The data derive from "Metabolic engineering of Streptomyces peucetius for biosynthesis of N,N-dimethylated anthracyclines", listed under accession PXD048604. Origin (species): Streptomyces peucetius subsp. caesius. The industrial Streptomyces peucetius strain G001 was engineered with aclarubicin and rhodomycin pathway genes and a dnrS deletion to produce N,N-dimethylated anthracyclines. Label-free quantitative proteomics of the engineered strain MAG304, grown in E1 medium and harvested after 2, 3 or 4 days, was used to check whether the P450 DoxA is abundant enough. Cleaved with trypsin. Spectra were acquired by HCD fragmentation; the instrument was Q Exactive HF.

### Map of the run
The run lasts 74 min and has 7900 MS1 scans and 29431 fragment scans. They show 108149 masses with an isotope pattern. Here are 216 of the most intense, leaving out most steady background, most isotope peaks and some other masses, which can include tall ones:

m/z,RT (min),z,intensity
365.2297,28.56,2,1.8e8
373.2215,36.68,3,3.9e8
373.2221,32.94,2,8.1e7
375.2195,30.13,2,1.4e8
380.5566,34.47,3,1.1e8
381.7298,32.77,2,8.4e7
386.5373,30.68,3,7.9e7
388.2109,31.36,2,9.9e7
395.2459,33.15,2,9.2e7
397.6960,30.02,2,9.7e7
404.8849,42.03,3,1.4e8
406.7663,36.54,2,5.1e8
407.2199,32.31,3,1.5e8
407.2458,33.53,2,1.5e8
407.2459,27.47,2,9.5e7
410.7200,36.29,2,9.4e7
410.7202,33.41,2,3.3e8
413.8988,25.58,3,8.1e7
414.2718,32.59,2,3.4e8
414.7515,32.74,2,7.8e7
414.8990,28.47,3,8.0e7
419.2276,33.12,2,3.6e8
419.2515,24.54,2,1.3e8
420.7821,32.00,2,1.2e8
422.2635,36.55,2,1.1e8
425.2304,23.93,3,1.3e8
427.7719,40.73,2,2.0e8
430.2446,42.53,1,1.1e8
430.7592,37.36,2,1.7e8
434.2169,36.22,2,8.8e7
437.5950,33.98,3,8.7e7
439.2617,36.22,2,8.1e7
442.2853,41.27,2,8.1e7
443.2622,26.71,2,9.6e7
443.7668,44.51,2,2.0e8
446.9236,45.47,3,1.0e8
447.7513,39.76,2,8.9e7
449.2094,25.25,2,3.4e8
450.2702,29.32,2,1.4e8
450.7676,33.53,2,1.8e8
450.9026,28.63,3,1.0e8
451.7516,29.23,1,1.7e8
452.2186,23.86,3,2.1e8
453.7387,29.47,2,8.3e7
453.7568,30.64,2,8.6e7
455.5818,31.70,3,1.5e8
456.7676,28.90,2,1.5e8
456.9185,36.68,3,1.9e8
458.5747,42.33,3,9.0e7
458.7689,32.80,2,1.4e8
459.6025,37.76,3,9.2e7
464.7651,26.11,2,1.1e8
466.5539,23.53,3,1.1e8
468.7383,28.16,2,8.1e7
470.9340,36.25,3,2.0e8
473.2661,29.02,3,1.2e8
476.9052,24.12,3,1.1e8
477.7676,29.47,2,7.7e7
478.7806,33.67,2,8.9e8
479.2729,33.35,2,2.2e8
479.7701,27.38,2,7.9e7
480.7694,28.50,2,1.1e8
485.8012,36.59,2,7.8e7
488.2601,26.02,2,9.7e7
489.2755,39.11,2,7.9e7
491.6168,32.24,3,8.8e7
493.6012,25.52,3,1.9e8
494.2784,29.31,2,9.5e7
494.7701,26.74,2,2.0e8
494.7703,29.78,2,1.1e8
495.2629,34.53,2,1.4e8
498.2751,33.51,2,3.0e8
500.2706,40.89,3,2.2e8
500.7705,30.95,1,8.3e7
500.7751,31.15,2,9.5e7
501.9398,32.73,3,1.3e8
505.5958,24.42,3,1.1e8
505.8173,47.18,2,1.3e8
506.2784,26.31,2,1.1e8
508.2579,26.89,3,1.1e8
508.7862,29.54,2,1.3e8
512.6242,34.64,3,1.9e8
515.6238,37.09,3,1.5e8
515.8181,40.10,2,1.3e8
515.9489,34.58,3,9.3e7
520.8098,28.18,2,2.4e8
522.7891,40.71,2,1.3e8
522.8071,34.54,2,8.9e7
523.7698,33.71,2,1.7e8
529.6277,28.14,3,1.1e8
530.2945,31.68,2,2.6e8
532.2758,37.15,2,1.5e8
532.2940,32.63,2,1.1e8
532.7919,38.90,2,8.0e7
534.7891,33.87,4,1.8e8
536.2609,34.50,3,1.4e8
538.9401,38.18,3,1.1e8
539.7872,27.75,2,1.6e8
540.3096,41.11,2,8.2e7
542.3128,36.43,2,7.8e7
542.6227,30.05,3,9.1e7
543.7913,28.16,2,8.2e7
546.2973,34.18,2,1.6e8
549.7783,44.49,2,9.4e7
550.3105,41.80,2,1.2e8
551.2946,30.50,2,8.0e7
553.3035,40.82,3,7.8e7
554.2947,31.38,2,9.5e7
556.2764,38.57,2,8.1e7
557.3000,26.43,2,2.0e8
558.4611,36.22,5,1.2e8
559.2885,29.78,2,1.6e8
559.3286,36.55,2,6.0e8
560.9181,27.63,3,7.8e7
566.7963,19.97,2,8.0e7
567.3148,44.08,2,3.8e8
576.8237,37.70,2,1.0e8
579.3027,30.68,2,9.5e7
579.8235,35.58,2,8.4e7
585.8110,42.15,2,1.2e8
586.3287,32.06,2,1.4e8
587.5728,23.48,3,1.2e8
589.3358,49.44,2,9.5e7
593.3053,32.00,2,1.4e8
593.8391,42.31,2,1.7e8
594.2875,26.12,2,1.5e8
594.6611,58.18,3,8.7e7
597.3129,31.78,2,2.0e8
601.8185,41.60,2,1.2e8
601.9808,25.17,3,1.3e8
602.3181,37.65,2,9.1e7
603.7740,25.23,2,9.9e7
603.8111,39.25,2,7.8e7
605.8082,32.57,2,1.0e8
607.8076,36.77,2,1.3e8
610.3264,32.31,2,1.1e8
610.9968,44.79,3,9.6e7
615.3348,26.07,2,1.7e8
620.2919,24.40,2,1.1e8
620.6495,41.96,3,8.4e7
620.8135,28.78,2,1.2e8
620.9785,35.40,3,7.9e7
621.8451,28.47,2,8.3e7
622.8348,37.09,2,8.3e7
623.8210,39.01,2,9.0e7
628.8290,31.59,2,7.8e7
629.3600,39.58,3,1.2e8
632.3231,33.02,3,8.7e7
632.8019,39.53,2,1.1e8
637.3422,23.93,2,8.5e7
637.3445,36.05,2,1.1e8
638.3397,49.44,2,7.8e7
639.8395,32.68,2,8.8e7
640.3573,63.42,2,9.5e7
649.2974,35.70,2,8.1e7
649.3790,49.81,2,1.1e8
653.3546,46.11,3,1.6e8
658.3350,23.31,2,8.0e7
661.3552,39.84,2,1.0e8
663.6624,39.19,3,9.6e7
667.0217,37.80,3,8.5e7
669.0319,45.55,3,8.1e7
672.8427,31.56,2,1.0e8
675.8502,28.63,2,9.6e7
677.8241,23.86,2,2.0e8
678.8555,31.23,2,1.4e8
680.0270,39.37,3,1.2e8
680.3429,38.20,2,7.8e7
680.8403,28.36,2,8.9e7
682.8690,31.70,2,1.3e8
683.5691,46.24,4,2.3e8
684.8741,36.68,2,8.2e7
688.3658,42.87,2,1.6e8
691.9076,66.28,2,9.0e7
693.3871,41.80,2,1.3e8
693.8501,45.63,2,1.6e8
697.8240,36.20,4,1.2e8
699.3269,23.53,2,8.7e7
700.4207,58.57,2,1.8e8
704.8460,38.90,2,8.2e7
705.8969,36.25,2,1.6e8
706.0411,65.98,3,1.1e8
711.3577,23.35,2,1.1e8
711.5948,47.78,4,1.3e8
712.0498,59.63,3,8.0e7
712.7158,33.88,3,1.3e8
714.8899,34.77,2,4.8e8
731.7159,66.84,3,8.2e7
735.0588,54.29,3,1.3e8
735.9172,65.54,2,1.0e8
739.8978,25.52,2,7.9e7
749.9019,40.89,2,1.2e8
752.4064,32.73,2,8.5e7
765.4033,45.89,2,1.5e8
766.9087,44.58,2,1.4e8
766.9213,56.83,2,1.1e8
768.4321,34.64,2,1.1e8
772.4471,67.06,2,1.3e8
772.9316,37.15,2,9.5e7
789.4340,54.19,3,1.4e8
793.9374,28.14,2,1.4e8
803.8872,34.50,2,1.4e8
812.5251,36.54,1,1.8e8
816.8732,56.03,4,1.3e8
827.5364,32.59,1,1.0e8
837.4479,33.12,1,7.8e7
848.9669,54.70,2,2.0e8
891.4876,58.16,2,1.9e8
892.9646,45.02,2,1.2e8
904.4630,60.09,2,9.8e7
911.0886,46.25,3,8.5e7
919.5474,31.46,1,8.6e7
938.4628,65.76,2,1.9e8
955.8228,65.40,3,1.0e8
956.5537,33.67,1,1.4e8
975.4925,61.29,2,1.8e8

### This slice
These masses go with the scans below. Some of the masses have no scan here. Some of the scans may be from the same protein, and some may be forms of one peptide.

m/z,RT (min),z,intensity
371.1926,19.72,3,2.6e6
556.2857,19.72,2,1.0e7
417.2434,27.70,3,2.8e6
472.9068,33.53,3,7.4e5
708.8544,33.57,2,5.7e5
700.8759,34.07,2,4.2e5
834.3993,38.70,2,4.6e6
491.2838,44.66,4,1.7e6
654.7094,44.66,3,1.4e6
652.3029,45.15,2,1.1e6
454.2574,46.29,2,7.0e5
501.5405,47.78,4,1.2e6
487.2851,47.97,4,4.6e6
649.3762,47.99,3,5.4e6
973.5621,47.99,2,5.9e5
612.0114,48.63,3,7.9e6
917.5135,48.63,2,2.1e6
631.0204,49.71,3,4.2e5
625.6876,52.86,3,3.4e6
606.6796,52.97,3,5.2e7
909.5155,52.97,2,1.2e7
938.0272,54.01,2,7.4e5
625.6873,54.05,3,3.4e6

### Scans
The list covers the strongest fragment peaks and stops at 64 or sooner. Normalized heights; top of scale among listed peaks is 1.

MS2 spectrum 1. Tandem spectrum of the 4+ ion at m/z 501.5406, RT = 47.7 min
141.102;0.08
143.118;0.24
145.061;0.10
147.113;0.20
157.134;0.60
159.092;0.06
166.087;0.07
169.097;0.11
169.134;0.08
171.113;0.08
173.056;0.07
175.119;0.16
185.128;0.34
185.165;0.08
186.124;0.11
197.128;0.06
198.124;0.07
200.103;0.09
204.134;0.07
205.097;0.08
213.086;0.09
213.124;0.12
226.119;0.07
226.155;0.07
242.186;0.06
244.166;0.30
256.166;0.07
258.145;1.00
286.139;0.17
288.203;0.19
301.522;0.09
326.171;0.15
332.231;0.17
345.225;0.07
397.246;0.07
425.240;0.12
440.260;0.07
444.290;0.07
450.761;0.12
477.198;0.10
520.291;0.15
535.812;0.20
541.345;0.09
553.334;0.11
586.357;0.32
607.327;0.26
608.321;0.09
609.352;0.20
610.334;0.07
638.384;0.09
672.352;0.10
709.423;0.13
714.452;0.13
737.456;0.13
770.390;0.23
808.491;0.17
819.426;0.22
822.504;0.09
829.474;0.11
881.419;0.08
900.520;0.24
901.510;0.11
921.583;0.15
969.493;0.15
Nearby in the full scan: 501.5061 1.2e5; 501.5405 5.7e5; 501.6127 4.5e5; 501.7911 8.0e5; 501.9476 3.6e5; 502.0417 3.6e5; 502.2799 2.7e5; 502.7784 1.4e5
Suggested sequence: IAALKPDLVIAQYSGMK[+57.0215]K
Probability: 60%
Lower-ranked matches: IAALKPDLVIAQYSGMKK[+57.0215] (10%)
The site of the modification is ambiguous.
Identified fragments for the first candidate: [(147.113, "y1"), (157.134, "a2"), (185.128, "b2"), (256.166, "b3"), (326.171, "PDL internal"), (332.231, "y2"), (425.240, "PDLV internal"), (520.291, "y4"), (607.327, "y5"), (709.423, "b7"), (770.390, "y6"), (822.504, "b8"), (881.419, "y7-17"), (901.510, "y16-17^2+"), (921.583, "b9"), (969.493, "y8")]

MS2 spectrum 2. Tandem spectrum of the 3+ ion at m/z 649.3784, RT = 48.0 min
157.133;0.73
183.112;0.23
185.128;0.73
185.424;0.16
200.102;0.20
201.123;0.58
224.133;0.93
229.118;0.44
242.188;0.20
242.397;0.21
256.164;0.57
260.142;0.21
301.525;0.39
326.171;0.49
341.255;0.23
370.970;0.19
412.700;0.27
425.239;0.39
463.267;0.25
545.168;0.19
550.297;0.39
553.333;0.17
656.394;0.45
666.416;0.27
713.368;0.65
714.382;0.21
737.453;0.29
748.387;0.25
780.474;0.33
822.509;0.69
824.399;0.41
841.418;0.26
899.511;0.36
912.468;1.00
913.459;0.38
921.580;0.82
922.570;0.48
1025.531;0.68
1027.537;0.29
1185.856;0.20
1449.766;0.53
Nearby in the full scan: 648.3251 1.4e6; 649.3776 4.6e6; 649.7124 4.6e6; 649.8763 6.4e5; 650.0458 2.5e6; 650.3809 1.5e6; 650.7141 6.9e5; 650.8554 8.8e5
Suggested sequence: IAALKPDLVIAQYSGMKK
Probability: 99%
Identified fragments: [(157.133, "a2"), (185.128, "b2"), (200.102, "AQ internal"), (201.123, "DL-28 internal"), (229.118, "DL internal"), (256.164, "b3"), (260.142, "MK internal"), (326.171, "PDL internal"), (412.700, "y7-17^2+"), (425.239, "PDLV internal"), (463.267, "y4"), (550.297, "y5"), (713.368, "y6"), (822.509, "b8"), (824.399, "y7-17"), (841.418, "y7"), (912.468, "y8"), (921.580, "b9"), (1025.531, "y9"), (1449.766, "y13")]

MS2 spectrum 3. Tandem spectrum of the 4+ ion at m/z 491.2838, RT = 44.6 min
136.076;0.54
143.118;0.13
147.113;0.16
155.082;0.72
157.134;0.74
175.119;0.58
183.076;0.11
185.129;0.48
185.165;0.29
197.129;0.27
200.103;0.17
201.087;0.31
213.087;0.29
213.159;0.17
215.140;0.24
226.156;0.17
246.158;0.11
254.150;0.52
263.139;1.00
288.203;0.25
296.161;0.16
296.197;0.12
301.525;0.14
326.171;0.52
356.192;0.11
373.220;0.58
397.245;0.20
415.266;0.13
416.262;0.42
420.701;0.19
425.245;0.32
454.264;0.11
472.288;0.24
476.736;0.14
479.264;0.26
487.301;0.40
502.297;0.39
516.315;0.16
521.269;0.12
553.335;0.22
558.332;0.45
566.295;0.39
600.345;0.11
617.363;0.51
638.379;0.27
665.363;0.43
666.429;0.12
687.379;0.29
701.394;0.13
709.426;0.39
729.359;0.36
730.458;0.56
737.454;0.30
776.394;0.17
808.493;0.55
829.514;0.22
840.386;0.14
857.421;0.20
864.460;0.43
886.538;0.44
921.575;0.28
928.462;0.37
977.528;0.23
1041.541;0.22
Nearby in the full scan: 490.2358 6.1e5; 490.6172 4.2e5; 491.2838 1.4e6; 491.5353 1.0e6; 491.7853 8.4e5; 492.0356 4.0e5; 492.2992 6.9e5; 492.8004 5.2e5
Compared with scan 2, the neutral mass is about 15.99 Da heavier. Recurring here: that scan's b2 and b9. Moved by the same mass: that scan's y4 to 479.264, y5 to 566.295, y6 to 729.359, y7 to 857.421, y8 to 928.462.
Suggested sequence: IAALKPDLVIAQYSGM[+15.9949]KK
Probability: 98%
Identified fragments: [(136.076, "imm(Y)"), (147.113, "y1"), (157.134, "a2"), (185.129, "b2"), (326.171, "PDL internal"), (415.266, "y4-64"), (420.701, "y7-17^2+"), (454.264, "LKPD internal"), (479.264, "y4"), (502.297, "y5-64"), (521.269, "y9^2+"), (566.295, "y5"), (665.363, "y6-64"), (709.426, "b7"), (729.359, "y6"), (840.386, "y7-17"), (857.421, "y7"), (864.460, "y8-64"), (921.575, "b9"), (928.462, "y8"), (1041.541, "y9")]

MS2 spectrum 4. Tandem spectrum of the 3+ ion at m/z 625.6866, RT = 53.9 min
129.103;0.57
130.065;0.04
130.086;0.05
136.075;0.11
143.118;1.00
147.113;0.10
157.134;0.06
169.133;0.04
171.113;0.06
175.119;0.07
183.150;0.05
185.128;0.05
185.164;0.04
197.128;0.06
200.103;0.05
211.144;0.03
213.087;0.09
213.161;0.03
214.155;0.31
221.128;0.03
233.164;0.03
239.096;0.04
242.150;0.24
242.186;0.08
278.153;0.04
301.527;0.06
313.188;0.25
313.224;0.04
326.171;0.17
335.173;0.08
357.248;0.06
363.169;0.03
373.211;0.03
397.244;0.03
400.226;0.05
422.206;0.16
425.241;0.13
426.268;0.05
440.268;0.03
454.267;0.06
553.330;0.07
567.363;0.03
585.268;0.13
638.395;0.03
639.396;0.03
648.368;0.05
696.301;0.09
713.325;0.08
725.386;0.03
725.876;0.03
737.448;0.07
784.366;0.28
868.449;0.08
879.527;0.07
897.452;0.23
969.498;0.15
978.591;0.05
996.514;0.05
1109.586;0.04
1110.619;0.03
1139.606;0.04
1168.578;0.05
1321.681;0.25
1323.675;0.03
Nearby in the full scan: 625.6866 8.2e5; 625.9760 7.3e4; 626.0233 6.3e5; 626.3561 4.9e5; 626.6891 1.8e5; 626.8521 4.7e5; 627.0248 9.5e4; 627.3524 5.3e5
Suggested sequence: [+57.0215]-IAALKPDLVIAQYSGMK
Probability: 90%
Identified fragments: [(129.103, "y1-18"), (130.086, "y1-17"), (136.075, "imm(Y)"), (143.118, "a1"), (147.113, "y1"), (157.134, "AL-28 internal"), (171.113, "b1"), (185.128, "AL internal"), (185.164, "LV-28 internal"), (200.103, "AQ internal"), (213.087, "PD internal"), (213.161, "LV internal"), (214.155, "a2"), (242.150, "b2"), (242.186, "LK internal"), (278.153, "y2"), (313.188, "b3"), (313.224, "ALK internal"), (326.171, "PDL internal"), (335.173, "y3"), (363.169, "AQY internal"), (422.206, "y4"), (425.241, "PDLV internal"), (426.268, "b4"), (440.268, "b8^2+"), (454.267, "LKPD internal"), (585.268, "y5"), (696.301, "y6-17"), (713.325, "y6"), (725.386, "y13^2+"), (784.366, "y7"), (879.527, "b8"), (897.452, "y8"), (978.591, "b9"), (996.514, "y9"), (1109.586, "y10"), (1321.681, "y12")]

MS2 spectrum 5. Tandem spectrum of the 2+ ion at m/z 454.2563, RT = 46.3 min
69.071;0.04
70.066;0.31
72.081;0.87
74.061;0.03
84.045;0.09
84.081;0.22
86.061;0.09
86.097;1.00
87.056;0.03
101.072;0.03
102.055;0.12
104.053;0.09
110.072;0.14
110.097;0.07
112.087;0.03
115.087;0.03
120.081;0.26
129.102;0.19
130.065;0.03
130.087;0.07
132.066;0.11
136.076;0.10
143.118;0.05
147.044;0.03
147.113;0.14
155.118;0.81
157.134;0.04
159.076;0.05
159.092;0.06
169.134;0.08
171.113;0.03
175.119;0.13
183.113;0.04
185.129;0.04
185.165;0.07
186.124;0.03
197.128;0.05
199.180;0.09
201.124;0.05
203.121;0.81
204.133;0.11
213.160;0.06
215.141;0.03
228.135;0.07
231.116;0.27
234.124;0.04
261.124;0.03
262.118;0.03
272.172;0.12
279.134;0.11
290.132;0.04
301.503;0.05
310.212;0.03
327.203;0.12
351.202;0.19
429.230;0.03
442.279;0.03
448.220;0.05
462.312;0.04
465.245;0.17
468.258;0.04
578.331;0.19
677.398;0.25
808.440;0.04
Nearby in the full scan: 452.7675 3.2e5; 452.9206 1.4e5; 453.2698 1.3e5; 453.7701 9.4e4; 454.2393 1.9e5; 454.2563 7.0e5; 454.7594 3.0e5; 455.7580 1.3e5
Suggested sequence: VMVLNFGK
Probability: 99%
Identified fragments: [(72.081, "imm(V)"), (84.081, "imm(K-17)"), (86.097, "imm(L/I)"), (87.056, "imm(N)"), (104.053, "imm(M)"), (120.081, "imm(F)"), (129.102, "y1-18"), (130.087, "y1-17"), (147.113, "y1"), (185.165, "VL-28 internal"), (186.124, "y2-18"), (203.121, "a2"), (204.133, "y2"), (213.160, "VL internal"), (228.135, "LN internal"), (231.116, "b2"), (234.124, "NF-28 internal"), (262.118, "NF internal"), (327.203, "VLN internal"), (351.202, "y3"), (448.220, "y4-17"), (465.245, "y4"), (578.331, "y5"), (677.398, "y6"), (808.440, "y7")]

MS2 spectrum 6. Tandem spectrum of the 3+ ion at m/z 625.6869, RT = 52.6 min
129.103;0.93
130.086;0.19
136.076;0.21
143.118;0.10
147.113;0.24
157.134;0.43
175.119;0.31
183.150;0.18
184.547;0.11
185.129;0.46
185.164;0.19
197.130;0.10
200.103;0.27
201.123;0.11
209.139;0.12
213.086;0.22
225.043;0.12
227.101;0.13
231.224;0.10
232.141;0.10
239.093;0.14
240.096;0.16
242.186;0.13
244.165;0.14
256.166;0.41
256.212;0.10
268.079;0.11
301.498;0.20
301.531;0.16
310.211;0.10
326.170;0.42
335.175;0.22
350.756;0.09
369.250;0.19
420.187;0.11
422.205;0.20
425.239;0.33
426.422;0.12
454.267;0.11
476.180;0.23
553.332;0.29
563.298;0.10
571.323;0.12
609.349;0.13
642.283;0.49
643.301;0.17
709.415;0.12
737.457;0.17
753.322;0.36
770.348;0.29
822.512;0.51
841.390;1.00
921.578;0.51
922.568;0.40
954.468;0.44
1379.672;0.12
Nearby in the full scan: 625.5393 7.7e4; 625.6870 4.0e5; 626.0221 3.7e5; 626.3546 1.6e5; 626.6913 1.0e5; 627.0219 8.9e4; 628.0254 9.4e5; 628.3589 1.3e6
Suggested sequence: IAALKPDLVIAQYSGM[+57.0215]K
Probability: 25%
Identified fragments: [(129.103, "y1-18"), (130.086, "y1-17"), (136.076, "imm(Y)"), (147.113, "y1"), (157.134, "a2"), (185.129, "b2"), (200.103, "AQ internal"), (213.086, "PD internal"), (242.186, "LK internal"), (256.166, "b3"), (326.170, "PDL internal"), (335.175, "y2"), (369.250, "b4"), (425.239, "PDLV internal"), (454.267, "LKPD internal"), (642.283, "y5"), (709.415, "b7"), (753.322, "y6-17"), (770.348, "y6"), (822.512, "b8"), (841.390, "y7"), (921.578, "b9"), (954.468, "y8")]

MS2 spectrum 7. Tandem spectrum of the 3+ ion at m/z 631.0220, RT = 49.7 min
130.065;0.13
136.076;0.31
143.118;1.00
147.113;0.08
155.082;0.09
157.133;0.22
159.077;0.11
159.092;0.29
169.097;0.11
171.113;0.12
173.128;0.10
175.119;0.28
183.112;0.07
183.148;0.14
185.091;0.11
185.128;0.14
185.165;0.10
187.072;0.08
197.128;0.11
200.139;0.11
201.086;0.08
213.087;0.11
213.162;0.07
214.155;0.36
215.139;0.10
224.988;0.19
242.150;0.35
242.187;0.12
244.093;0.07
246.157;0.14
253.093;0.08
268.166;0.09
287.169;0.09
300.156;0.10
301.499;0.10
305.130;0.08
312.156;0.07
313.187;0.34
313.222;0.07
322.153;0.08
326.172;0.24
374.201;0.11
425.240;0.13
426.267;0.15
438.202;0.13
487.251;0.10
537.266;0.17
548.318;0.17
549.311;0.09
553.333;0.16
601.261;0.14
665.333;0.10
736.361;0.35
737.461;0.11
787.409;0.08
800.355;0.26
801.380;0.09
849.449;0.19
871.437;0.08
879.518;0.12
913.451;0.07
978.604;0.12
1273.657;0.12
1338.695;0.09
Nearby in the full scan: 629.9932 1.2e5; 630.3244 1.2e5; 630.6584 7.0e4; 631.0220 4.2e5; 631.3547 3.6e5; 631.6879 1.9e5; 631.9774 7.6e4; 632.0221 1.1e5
Compared with scan 4, this peptide measures about 16.01 Da heavier. Shared peaks include that scan's b1, b2, b3, b4, b8, b9 and y1. Shifted by that mass: scan 4's y4 to 438.202, y5 to 601.261, y7 to 800.355, y8 to 913.451.
Suggested sequence: [+57.0215]-IAALKPDLVIAQYSGM[+15.9949]K
Probability: 90%
Identified fragments: [(136.076, "imm(Y)"), (143.118, "a1"), (147.113, "y1"), (171.113, "b1"), (214.155, "a2"), (242.150, "b2"), (287.169, "y3-64"), (313.187, "b3"), (313.222, "ALK internal"), (326.172, "PDL internal"), (374.201, "y4-64"), (425.240, "PDLV internal"), (426.267, "b4"), (438.202, "y4"), (537.266, "y5-64"), (601.261, "y5"), (736.361, "y7-64"), (800.355, "y7"), (849.449, "y8-64"), (879.518, "b8"), (913.451, "y8"), (978.604, "b9")]

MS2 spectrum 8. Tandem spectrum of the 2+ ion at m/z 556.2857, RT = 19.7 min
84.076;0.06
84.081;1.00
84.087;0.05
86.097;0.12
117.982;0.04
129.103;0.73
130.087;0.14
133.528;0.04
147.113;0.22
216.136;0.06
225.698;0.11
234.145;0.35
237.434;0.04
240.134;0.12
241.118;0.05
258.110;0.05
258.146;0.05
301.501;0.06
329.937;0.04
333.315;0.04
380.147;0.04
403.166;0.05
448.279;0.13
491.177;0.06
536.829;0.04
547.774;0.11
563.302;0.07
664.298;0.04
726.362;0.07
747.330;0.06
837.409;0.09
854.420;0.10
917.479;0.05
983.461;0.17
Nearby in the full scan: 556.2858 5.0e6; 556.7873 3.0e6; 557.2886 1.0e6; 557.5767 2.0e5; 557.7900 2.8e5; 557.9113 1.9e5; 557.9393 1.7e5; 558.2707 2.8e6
Suggested sequence: KEQYDTLSK
Probability: 99%
Identified fragments: [(84.081, "imm(K-17)"), (86.097, "imm(L/I)"), (129.103, "y1-18"), (130.087, "y1-17"), (147.113, "y1"), (216.136, "y2-18"), (234.145, "y2"), (240.134, "b2-18"), (241.118, "b2-17"), (258.110, "EQ internal"), (258.146, "b2"), (380.147, "YDT internal"), (448.279, "y4"), (547.774, "precursor-17^2+"), (563.302, "y5"), (664.298, "b5"), (726.362, "y6"), (747.330, "b6-18"), (837.409, "y7-17"), (854.420, "y7"), (983.461, "y8")]

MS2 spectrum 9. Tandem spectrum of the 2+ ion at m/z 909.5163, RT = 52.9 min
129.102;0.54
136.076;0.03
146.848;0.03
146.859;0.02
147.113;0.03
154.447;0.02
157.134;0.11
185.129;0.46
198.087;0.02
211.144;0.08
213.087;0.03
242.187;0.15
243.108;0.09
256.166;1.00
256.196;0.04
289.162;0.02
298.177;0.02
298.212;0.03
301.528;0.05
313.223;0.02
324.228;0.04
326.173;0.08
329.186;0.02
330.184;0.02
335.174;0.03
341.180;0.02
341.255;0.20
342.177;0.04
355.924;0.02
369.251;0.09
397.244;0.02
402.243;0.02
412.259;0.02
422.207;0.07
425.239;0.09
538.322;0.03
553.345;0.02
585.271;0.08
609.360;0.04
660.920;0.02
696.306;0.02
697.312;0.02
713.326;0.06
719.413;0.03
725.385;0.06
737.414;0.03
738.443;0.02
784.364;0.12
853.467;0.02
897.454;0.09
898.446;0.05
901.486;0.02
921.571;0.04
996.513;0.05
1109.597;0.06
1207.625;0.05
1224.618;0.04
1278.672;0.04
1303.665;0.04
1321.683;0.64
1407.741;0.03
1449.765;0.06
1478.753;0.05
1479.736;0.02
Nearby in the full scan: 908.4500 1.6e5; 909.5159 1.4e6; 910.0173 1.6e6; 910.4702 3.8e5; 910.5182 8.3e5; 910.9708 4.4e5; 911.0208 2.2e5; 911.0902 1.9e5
Against scan 4, the neutral mass is about 57.02 Da lighter. Shared peaks include scan 4's y5, y6, y7, y8, y9, y10, y12 and y13^2+. Moved by the same mass: scan 4's b2 to 185.129, b3 to 256.166, b4 to 369.251, b9 to 921.571.
Suggested sequence: IAALKPDLVIAQYSGMK
Probability: 99%
Identified fragments: [(129.102, "y1-18"), (136.076, "imm(Y)"), (147.113, "y1"), (157.134, "a2"), (185.129, "b2"), (213.087, "PD internal"), (242.187, "LK internal"), (256.166, "b3"), (313.223, "ALK internal"), (326.173, "PDL internal"), (335.174, "y3"), (341.180, "KPD internal"), (341.255, "a4"), (369.251, "b4"), (422.207, "y4"), (425.239, "PDLV internal"), (538.322, "PDLVI internal"), (553.345, "b11^2+"), (585.271, "y5"), (609.360, "PDLVIA internal"), (696.306, "y6-17"), (713.326, "y6"), (725.385, "y13^2+"), (784.364, "y7"), (897.454, "y8"), (921.571, "b9"), (996.513, "y9"), (1109.597, "y10"), (1224.618, "y11"), (1303.665, "y12-18"), (1321.683, "y12"), (1449.765, "y13")]

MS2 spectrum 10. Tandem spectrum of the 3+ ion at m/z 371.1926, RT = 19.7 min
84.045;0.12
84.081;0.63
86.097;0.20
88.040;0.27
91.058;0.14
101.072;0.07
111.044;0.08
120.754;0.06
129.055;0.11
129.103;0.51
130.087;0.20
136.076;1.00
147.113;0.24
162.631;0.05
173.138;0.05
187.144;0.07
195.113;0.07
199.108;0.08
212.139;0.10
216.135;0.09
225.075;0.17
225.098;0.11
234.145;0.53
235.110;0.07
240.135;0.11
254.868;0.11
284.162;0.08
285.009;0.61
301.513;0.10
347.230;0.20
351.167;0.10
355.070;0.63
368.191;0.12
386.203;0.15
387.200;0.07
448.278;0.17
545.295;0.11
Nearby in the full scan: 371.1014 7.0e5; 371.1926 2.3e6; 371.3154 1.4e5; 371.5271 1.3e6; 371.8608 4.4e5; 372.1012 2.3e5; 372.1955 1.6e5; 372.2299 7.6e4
Same neutral mass as scan 8, in a different charge state and at about the same time. Shared peaks include that scan's y1, y2 and y4.
Suggested sequence: KEQYDTLSK
Probability: 99%
Identified fragments: [(84.045, "imm(E-18)"), (84.081, "imm(K-17)"), (86.097, "imm(L/I)"), (88.040, "imm(D)"), (101.072, "imm(Q)"), (129.103, "y1-18"), (130.087, "y1-17"), (136.076, "imm(Y)"), (147.113, "y1"), (216.135, "y2-18"), (234.145, "y2"), (240.135, "b2-18"), (347.230, "y3"), (368.191, "b3-18"), (386.203, "b3"), (448.278, "y4"), (545.295, "y5-18")]

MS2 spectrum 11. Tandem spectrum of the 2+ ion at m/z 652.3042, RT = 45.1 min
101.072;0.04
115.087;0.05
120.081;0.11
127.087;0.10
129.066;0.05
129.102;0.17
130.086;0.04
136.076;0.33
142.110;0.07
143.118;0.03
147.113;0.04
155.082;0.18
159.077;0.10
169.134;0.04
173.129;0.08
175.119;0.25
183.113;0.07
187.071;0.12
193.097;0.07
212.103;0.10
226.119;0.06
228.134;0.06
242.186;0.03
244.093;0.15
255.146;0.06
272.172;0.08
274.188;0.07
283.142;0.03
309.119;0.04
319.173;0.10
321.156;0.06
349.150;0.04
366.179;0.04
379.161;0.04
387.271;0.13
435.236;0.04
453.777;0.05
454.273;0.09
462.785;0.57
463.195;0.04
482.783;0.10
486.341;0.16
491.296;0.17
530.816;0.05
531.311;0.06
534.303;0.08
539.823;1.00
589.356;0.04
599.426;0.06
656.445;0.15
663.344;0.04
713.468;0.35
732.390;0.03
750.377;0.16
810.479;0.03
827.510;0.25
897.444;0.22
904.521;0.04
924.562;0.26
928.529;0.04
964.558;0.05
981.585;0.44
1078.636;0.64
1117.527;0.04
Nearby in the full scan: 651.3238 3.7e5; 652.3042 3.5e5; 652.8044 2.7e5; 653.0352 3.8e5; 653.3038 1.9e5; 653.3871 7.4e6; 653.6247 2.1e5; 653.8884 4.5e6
Suggested sequence: DAGYFSEVYPR
Probability: 99%
Identified fragments: [(120.081, "imm(F)"), (136.076, "imm(Y)"), (159.077, "a2"), (175.119, "y1"), (187.071, "b2"), (244.093, "b3"), (255.146, "y2-17"), (272.172, "y2"), (435.236, "y3"), (534.303, "y4"), (663.344, "y5"), (750.377, "y6"), (897.444, "y7"), (1117.527, "y9")]

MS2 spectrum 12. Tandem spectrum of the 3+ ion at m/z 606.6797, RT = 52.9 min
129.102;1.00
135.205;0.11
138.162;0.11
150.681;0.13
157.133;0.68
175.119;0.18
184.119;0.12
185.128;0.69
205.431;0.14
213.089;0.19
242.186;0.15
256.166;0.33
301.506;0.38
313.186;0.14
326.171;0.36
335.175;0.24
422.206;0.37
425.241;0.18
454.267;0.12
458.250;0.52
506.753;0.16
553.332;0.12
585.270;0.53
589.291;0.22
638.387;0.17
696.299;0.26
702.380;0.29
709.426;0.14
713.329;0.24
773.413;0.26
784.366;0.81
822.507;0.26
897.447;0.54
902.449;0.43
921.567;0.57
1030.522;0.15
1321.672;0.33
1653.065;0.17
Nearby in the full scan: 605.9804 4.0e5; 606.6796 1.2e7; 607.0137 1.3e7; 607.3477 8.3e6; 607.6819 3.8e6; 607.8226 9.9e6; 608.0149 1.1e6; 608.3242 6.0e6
The same neutral mass as scan 9, at another charge and at about the same time. Recurring here: that scan's b9, y3, y4, y5, y6, y7, y8 and y12.
Suggested sequence: IAALKPDLVIAQYSGMK
Probability: 99%
Identified fragments: [(129.102, "y1-18"), (157.133, "a2"), (185.128, "b2"), (213.089, "PD internal"), (242.186, "LK internal"), (256.166, "b3"), (313.186, "IAQ internal"), (326.171, "PDL internal"), (335.175, "y3"), (422.206, "y4"), (425.241, "PDLV internal"), (454.267, "LKPD internal"), (585.270, "y5"), (696.299, "y6-17"), (709.426, "b7"), (713.329, "y6"), (773.413, "y14-17^2+"), (784.366, "y7"), (822.507, "b8"), (897.447, "y8"), (921.567, "b9"), (1321.672, "y12")]

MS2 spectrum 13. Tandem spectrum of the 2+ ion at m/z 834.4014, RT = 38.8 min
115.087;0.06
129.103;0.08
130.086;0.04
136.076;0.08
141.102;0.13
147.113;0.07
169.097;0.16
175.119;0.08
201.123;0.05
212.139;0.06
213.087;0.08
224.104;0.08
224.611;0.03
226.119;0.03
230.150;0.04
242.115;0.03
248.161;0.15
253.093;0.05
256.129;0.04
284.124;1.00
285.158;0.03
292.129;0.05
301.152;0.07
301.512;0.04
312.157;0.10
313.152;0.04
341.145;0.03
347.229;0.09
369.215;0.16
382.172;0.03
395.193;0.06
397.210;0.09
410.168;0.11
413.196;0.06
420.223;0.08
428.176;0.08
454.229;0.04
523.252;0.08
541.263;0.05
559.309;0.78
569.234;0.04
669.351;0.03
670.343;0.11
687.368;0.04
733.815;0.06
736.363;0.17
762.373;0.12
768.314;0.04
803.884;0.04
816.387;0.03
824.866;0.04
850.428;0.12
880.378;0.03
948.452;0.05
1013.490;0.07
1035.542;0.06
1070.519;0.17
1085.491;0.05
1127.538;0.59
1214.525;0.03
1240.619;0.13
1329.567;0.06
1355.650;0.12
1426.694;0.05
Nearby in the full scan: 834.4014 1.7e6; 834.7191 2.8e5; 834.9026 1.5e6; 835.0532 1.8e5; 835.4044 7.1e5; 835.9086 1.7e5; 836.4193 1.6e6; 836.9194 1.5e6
Suggested sequence: GSPADIGGYYQPDVTK
Probability: 99%
Identified fragments: [(129.103, "y1-18"), (130.086, "y1-17"), (136.076, "imm(Y)"), (141.102, "PA-28 internal"), (147.113, "y1"), (169.097, "PA internal"), (201.123, "VT internal"), (213.087, "PD internal"), (224.104, "b3-18"), (226.119, "QP internal"), (230.150, "y2-18"), (242.115, "b3"), (248.161, "y2"), (256.129, "SPA internal"), (284.124, "PAD internal"), (285.158, "a4"), (292.129, "YQ internal"), (312.157, "PDV internal"), (313.152, "b4"), (341.145, "QPD internal"), (347.229, "y3"), (397.210, "PADI internal"), (410.168, "b5-18"), (428.176, "b5"), (454.229, "PADIG internal"), (523.252, "b6-18"), (541.263, "b6"), (559.309, "y5"), (669.351, "y6-18"), (670.343, "y6-17"), (687.368, "y6"), (762.373, "y14^2+"), (850.428, "y7"), (1013.490, "y8"), (1070.519, "y9"), (1127.538, "y10"), (1240.619, "y11"), (1355.650, "y12"), (1426.694, "y13")]

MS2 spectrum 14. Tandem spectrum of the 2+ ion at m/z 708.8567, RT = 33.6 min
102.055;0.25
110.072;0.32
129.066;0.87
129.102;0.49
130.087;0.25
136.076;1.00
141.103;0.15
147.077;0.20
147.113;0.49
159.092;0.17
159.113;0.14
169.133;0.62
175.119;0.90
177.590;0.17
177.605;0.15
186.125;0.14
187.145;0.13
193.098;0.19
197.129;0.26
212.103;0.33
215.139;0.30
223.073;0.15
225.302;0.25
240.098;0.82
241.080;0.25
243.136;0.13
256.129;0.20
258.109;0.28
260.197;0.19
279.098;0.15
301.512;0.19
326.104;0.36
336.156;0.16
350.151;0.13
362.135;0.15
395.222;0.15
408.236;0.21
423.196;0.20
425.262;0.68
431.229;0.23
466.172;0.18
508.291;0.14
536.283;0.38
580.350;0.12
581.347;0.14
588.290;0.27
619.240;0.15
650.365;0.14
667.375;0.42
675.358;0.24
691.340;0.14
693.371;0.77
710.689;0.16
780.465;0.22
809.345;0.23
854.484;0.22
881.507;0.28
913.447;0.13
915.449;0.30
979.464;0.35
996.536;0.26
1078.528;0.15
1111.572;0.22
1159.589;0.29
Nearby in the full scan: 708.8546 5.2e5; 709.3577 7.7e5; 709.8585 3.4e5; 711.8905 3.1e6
Suggested sequence: EQYDTLSK[+57.0215]FTK
Probability: 90%
Identified fragments: [(102.055, "a1"), (129.102, "y1-18"), (130.087, "y1-17"), (136.076, "imm(Y)"), (147.113, "y1"), (240.098, "b2-18"), (241.080, "b2-17"), (258.109, "b2"), (395.222, "y3"), (580.350, "y4"), (619.240, "b5-18"), (667.375, "y5"), (780.465, "y6"), (881.507, "y7"), (996.536, "y8"), (1159.589, "y9")]

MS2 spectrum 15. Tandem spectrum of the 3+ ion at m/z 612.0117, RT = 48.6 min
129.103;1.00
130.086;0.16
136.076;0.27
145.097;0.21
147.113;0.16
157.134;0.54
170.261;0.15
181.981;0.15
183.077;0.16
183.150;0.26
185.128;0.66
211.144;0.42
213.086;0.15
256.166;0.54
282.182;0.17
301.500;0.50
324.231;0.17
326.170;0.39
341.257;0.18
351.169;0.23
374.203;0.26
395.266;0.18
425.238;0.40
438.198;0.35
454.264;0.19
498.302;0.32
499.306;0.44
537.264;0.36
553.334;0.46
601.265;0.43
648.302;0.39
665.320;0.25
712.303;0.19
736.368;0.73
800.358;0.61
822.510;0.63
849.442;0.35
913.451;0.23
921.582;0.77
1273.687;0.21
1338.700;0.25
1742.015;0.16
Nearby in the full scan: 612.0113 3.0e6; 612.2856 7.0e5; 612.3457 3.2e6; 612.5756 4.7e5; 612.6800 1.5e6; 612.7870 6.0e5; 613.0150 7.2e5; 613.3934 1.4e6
Compared with scan 7, this peptide measures about 57.03 Da lighter. Shared peaks include that scan's y1, y4, y5, y7 and y8. Moved by the same mass: scan 7's b9 to 921.582.
Suggested sequence: IAALKPDLVIAQYSGM[+15.9949]K
Probability: 99%
Identified fragments: [(129.103, "y1-18"), (130.086, "y1-17"), (136.076, "imm(Y)"), (147.113, "y1"), (157.134, "a2"), (185.128, "b2"), (256.166, "b3"), (326.170, "PDL internal"), (351.169, "y3"), (374.203, "y4-64"), (425.238, "PDLV internal"), (438.198, "y4"), (454.264, "LKPD internal"), (537.264, "y5-64"), (601.265, "y5"), (712.303, "y6-17"), (736.368, "y7-64"), (800.358, "y7"), (822.510, "b8"), (849.442, "y8-64"), (913.451, "y8"), (921.582, "b9"), (1273.687, "y12-64")]

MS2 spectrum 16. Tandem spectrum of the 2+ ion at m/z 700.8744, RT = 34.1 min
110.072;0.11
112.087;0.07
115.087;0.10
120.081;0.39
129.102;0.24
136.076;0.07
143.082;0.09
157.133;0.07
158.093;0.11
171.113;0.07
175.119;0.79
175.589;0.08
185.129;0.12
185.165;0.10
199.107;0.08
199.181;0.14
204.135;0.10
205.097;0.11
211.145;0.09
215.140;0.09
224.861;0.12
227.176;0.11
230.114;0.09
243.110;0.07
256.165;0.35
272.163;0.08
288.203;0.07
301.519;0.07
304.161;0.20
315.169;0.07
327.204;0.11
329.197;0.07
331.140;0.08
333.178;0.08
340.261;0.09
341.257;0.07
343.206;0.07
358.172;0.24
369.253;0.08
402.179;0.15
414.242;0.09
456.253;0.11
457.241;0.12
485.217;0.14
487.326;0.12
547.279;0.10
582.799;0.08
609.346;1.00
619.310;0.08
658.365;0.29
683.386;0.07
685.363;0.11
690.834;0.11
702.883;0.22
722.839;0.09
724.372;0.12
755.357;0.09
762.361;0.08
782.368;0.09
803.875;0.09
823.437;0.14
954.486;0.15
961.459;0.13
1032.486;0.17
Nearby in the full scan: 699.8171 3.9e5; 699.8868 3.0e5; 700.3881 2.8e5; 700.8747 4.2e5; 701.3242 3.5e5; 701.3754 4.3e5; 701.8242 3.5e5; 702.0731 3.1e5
Suggested sequence: AALLAAQNSDIEGK
Probability: 99%
Identified fragments: [(115.087, "a2"), (129.102, "y1-18"), (143.082, "b2"), (204.135, "y2"), (256.165, "b3"), (315.169, "y3-18"), (333.178, "y3"), (341.257, "a4"), (369.253, "b4"), (762.361, "y7"), (823.437, "b9-17"), (961.459, "y9"), (1032.486, "y10")]

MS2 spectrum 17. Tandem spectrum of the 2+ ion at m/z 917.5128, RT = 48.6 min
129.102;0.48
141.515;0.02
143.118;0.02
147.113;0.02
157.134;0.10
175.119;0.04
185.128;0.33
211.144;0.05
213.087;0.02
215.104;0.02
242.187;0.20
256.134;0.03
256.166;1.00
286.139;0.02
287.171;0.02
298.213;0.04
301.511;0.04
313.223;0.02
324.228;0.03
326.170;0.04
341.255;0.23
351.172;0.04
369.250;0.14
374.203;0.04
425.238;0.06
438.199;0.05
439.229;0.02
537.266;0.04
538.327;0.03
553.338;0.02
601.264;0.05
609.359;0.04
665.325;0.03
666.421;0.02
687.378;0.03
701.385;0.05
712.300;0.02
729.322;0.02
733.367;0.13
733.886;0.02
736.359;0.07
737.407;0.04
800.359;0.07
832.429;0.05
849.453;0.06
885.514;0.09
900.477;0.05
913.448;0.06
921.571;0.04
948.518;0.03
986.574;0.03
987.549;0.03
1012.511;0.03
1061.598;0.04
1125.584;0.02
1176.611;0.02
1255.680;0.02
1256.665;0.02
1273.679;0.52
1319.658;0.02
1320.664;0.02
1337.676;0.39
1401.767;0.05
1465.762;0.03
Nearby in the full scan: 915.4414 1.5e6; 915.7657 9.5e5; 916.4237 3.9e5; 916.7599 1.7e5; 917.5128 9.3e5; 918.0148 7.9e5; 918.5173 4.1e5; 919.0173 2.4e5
Same neutral mass as scan 15, at another charge and at about the same time. The peaks in common include scan 15's b3, b9, y1, y3, y4, y5, y7 and y8.
Suggested sequence: IAALKPDLVIAQYSGM[+15.9949]K
Probability: 99%
Identified fragments: [(129.102, "y1-18"), (147.113, "y1"), (157.134, "a2"), (185.128, "b2"), (213.087, "PD internal"), (242.187, "LK internal"), (256.166, "b3"), (287.171, "y3-64"), (313.223, "ALK internal"), (326.170, "PDL internal"), (341.255, "a4"), (351.172, "y3"), (369.250, "b4"), (374.203, "y4-64"), (425.238, "PDLV internal"), (438.199, "y4"), (537.266, "y5-64"), (601.264, "y5"), (609.359, "PDLVIA internal"), (665.325, "y6-64"), (712.300, "y6-17"), (729.322, "y6"), (736.359, "y7-64"), (800.359, "y7"), (885.514, "precursor-64^2+"), (913.448, "y8"), (921.571, "b9"), (948.518, "y9-64"), (1012.511, "y9"), (1061.598, "y10-64"), (1125.584, "y10"), (1273.679, "y12-64"), (1319.658, "y12-18"), (1320.664, "y12-17"), (1337.676, "y12"), (1401.767, "y13-64"), (1465.762, "y13")]

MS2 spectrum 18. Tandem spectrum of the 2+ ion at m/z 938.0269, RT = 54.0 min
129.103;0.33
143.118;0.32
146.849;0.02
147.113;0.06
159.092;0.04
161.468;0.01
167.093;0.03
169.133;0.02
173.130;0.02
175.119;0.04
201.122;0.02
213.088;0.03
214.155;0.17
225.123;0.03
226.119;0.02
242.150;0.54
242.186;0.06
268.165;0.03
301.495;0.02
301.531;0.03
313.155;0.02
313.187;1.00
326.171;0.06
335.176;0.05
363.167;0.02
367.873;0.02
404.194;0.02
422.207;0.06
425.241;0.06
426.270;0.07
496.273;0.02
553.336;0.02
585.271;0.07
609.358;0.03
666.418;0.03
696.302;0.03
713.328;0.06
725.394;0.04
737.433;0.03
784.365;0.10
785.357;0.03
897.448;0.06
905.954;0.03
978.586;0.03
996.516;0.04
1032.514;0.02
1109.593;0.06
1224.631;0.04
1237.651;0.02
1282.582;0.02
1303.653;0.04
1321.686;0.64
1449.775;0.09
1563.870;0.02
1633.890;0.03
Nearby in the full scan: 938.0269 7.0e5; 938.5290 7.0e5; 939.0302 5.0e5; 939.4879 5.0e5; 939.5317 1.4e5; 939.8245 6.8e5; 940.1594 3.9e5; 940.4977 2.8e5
The same neutral mass as scan 4, at another charge and at about the same time. Recurring here: scan 4's y5, y6, y7, y8, y9, y10, y12 and y13^2+.
Suggested sequence: [+57.0215]-IAALKPDLVIAQYSGMK
Probability: 75%
Identified fragments: [(129.103, "y1-18"), (143.118, "a1"), (147.113, "y1"), (213.088, "PD internal"), (214.155, "a2"), (242.150, "b2"), (242.186, "LK internal"), (313.187, "b3"), (326.171, "PDL internal"), (335.176, "y3"), (363.167, "AQY internal"), (404.194, "y4-18"), (422.207, "y4"), (425.241, "PDLV internal"), (426.270, "b4"), (585.271, "y5"), (609.358, "PDLVIA internal"), (696.302, "y6-17"), (713.328, "y6"), (725.394, "y13^2+"), (784.365, "y7"), (897.448, "y8"), (978.586, "b9"), (996.516, "y9"), (1109.593, "y10"), (1224.631, "y11"), (1321.686, "y12"), (1449.775, "y13"), (1633.890, "y15")]

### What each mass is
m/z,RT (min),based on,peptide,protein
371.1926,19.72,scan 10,KEQYDTLSK,Iron-siderophore ABC transporter substrate-binding protein (A0ABY6IEI3)
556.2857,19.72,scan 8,KEQYDTLSK,Iron-siderophore ABC transporter substrate-binding protein (A0ABY6IEI3)
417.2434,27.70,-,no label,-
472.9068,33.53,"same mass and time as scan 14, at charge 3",EQYDTLSK[+57.0215]FTK,Iron-siderophore ABC transporter substrate-binding protein (A0ABY6IEI3)
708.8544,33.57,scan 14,EQYDTLSK[+57.0215]FTK,Iron-siderophore ABC transporter substrate-binding protein (A0ABY6IEI3)
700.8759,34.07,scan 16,AALLAAQNSDIEGK,-
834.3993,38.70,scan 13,GSPADIGGYYQPDVTK,-
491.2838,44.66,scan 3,IAALKPDLVIAQYSGM[+15.9949]KK,Iron-siderophore ABC transporter substrate-binding protein (A0ABY6IEI3)
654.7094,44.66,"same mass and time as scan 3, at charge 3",IAALKPDLVIAQYSGM[+15.9949]KK,Iron-siderophore ABC transporter substrate-binding protein (A0ABY6IEI3)
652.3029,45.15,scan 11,DAGYFSEVYPR,-
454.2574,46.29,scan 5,VMVLNFGK,-
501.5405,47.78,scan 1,IAALKPDLVIAQYSGMK[+57.0215]K (uncertain),"Iron-siderophore ABC transporter substrate-binding protein (A0ABY6IEI3), if the peptide is right"
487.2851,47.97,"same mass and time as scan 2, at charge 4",IAALKPDLVIAQYSGMKK,Iron-siderophore ABC transporter substrate-binding protein (A0ABY6IEI3)
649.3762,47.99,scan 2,IAALKPDLVIAQYSGMKK,Iron-siderophore ABC transporter substrate-binding protein (A0ABY6IEI3)
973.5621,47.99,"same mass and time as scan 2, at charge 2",IAALKPDLVIAQYSGMKK,Iron-siderophore ABC transporter substrate-binding protein (A0ABY6IEI3)
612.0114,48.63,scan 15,IAALKPDLVIAQYSGM[+15.9949]K,Iron-siderophore ABC transporter substrate-binding protein (A0ABY6IEI3)
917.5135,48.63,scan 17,IAALKPDLVIAQYSGM[+15.9949]K,Iron-siderophore ABC transporter substrate-binding protein (A0ABY6IEI3)
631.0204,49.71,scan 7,[+57.0215]-IAALKPDLVIAQYSGM[+15.9949]K,Iron-siderophore ABC transporter substrate-binding protein (A0ABY6IEI3)
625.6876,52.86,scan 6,IAALKPDLVIAQYSGM[+57.0215]K (only a guess),"Iron-siderophore ABC transporter substrate-binding protein (A0ABY6IEI3), if the peptide is right"
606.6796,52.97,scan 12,IAALKPDLVIAQYSGMK,Iron-siderophore ABC transporter substrate-binding protein (A0ABY6IEI3)
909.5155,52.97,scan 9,IAALKPDLVIAQYSGMK,Iron-siderophore ABC transporter substrate-binding protein (A0ABY6IEI3)
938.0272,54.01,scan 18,[+57.0215]-IAALKPDLVIAQYSGMK (uncertain),"Iron-siderophore ABC transporter substrate-binding protein (A0ABY6IEI3), if the peptide is right"
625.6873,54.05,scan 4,[+57.0215]-IAALKPDLVIAQYSGMK,Iron-siderophore ABC transporter substrate-binding protein (A0ABY6IEI3)

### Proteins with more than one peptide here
- Scans 2, 3, 4, 7, 8, 9, 10, 12, 14, 15 and 17: 4 peptides of Iron-siderophore ABC transporter substrate-binding protein (OGH68_30810, A0ABY6IEI3). These scans cover residues 133-161 of its 347 residues. Scans 1, 6 and 18 may belong here too.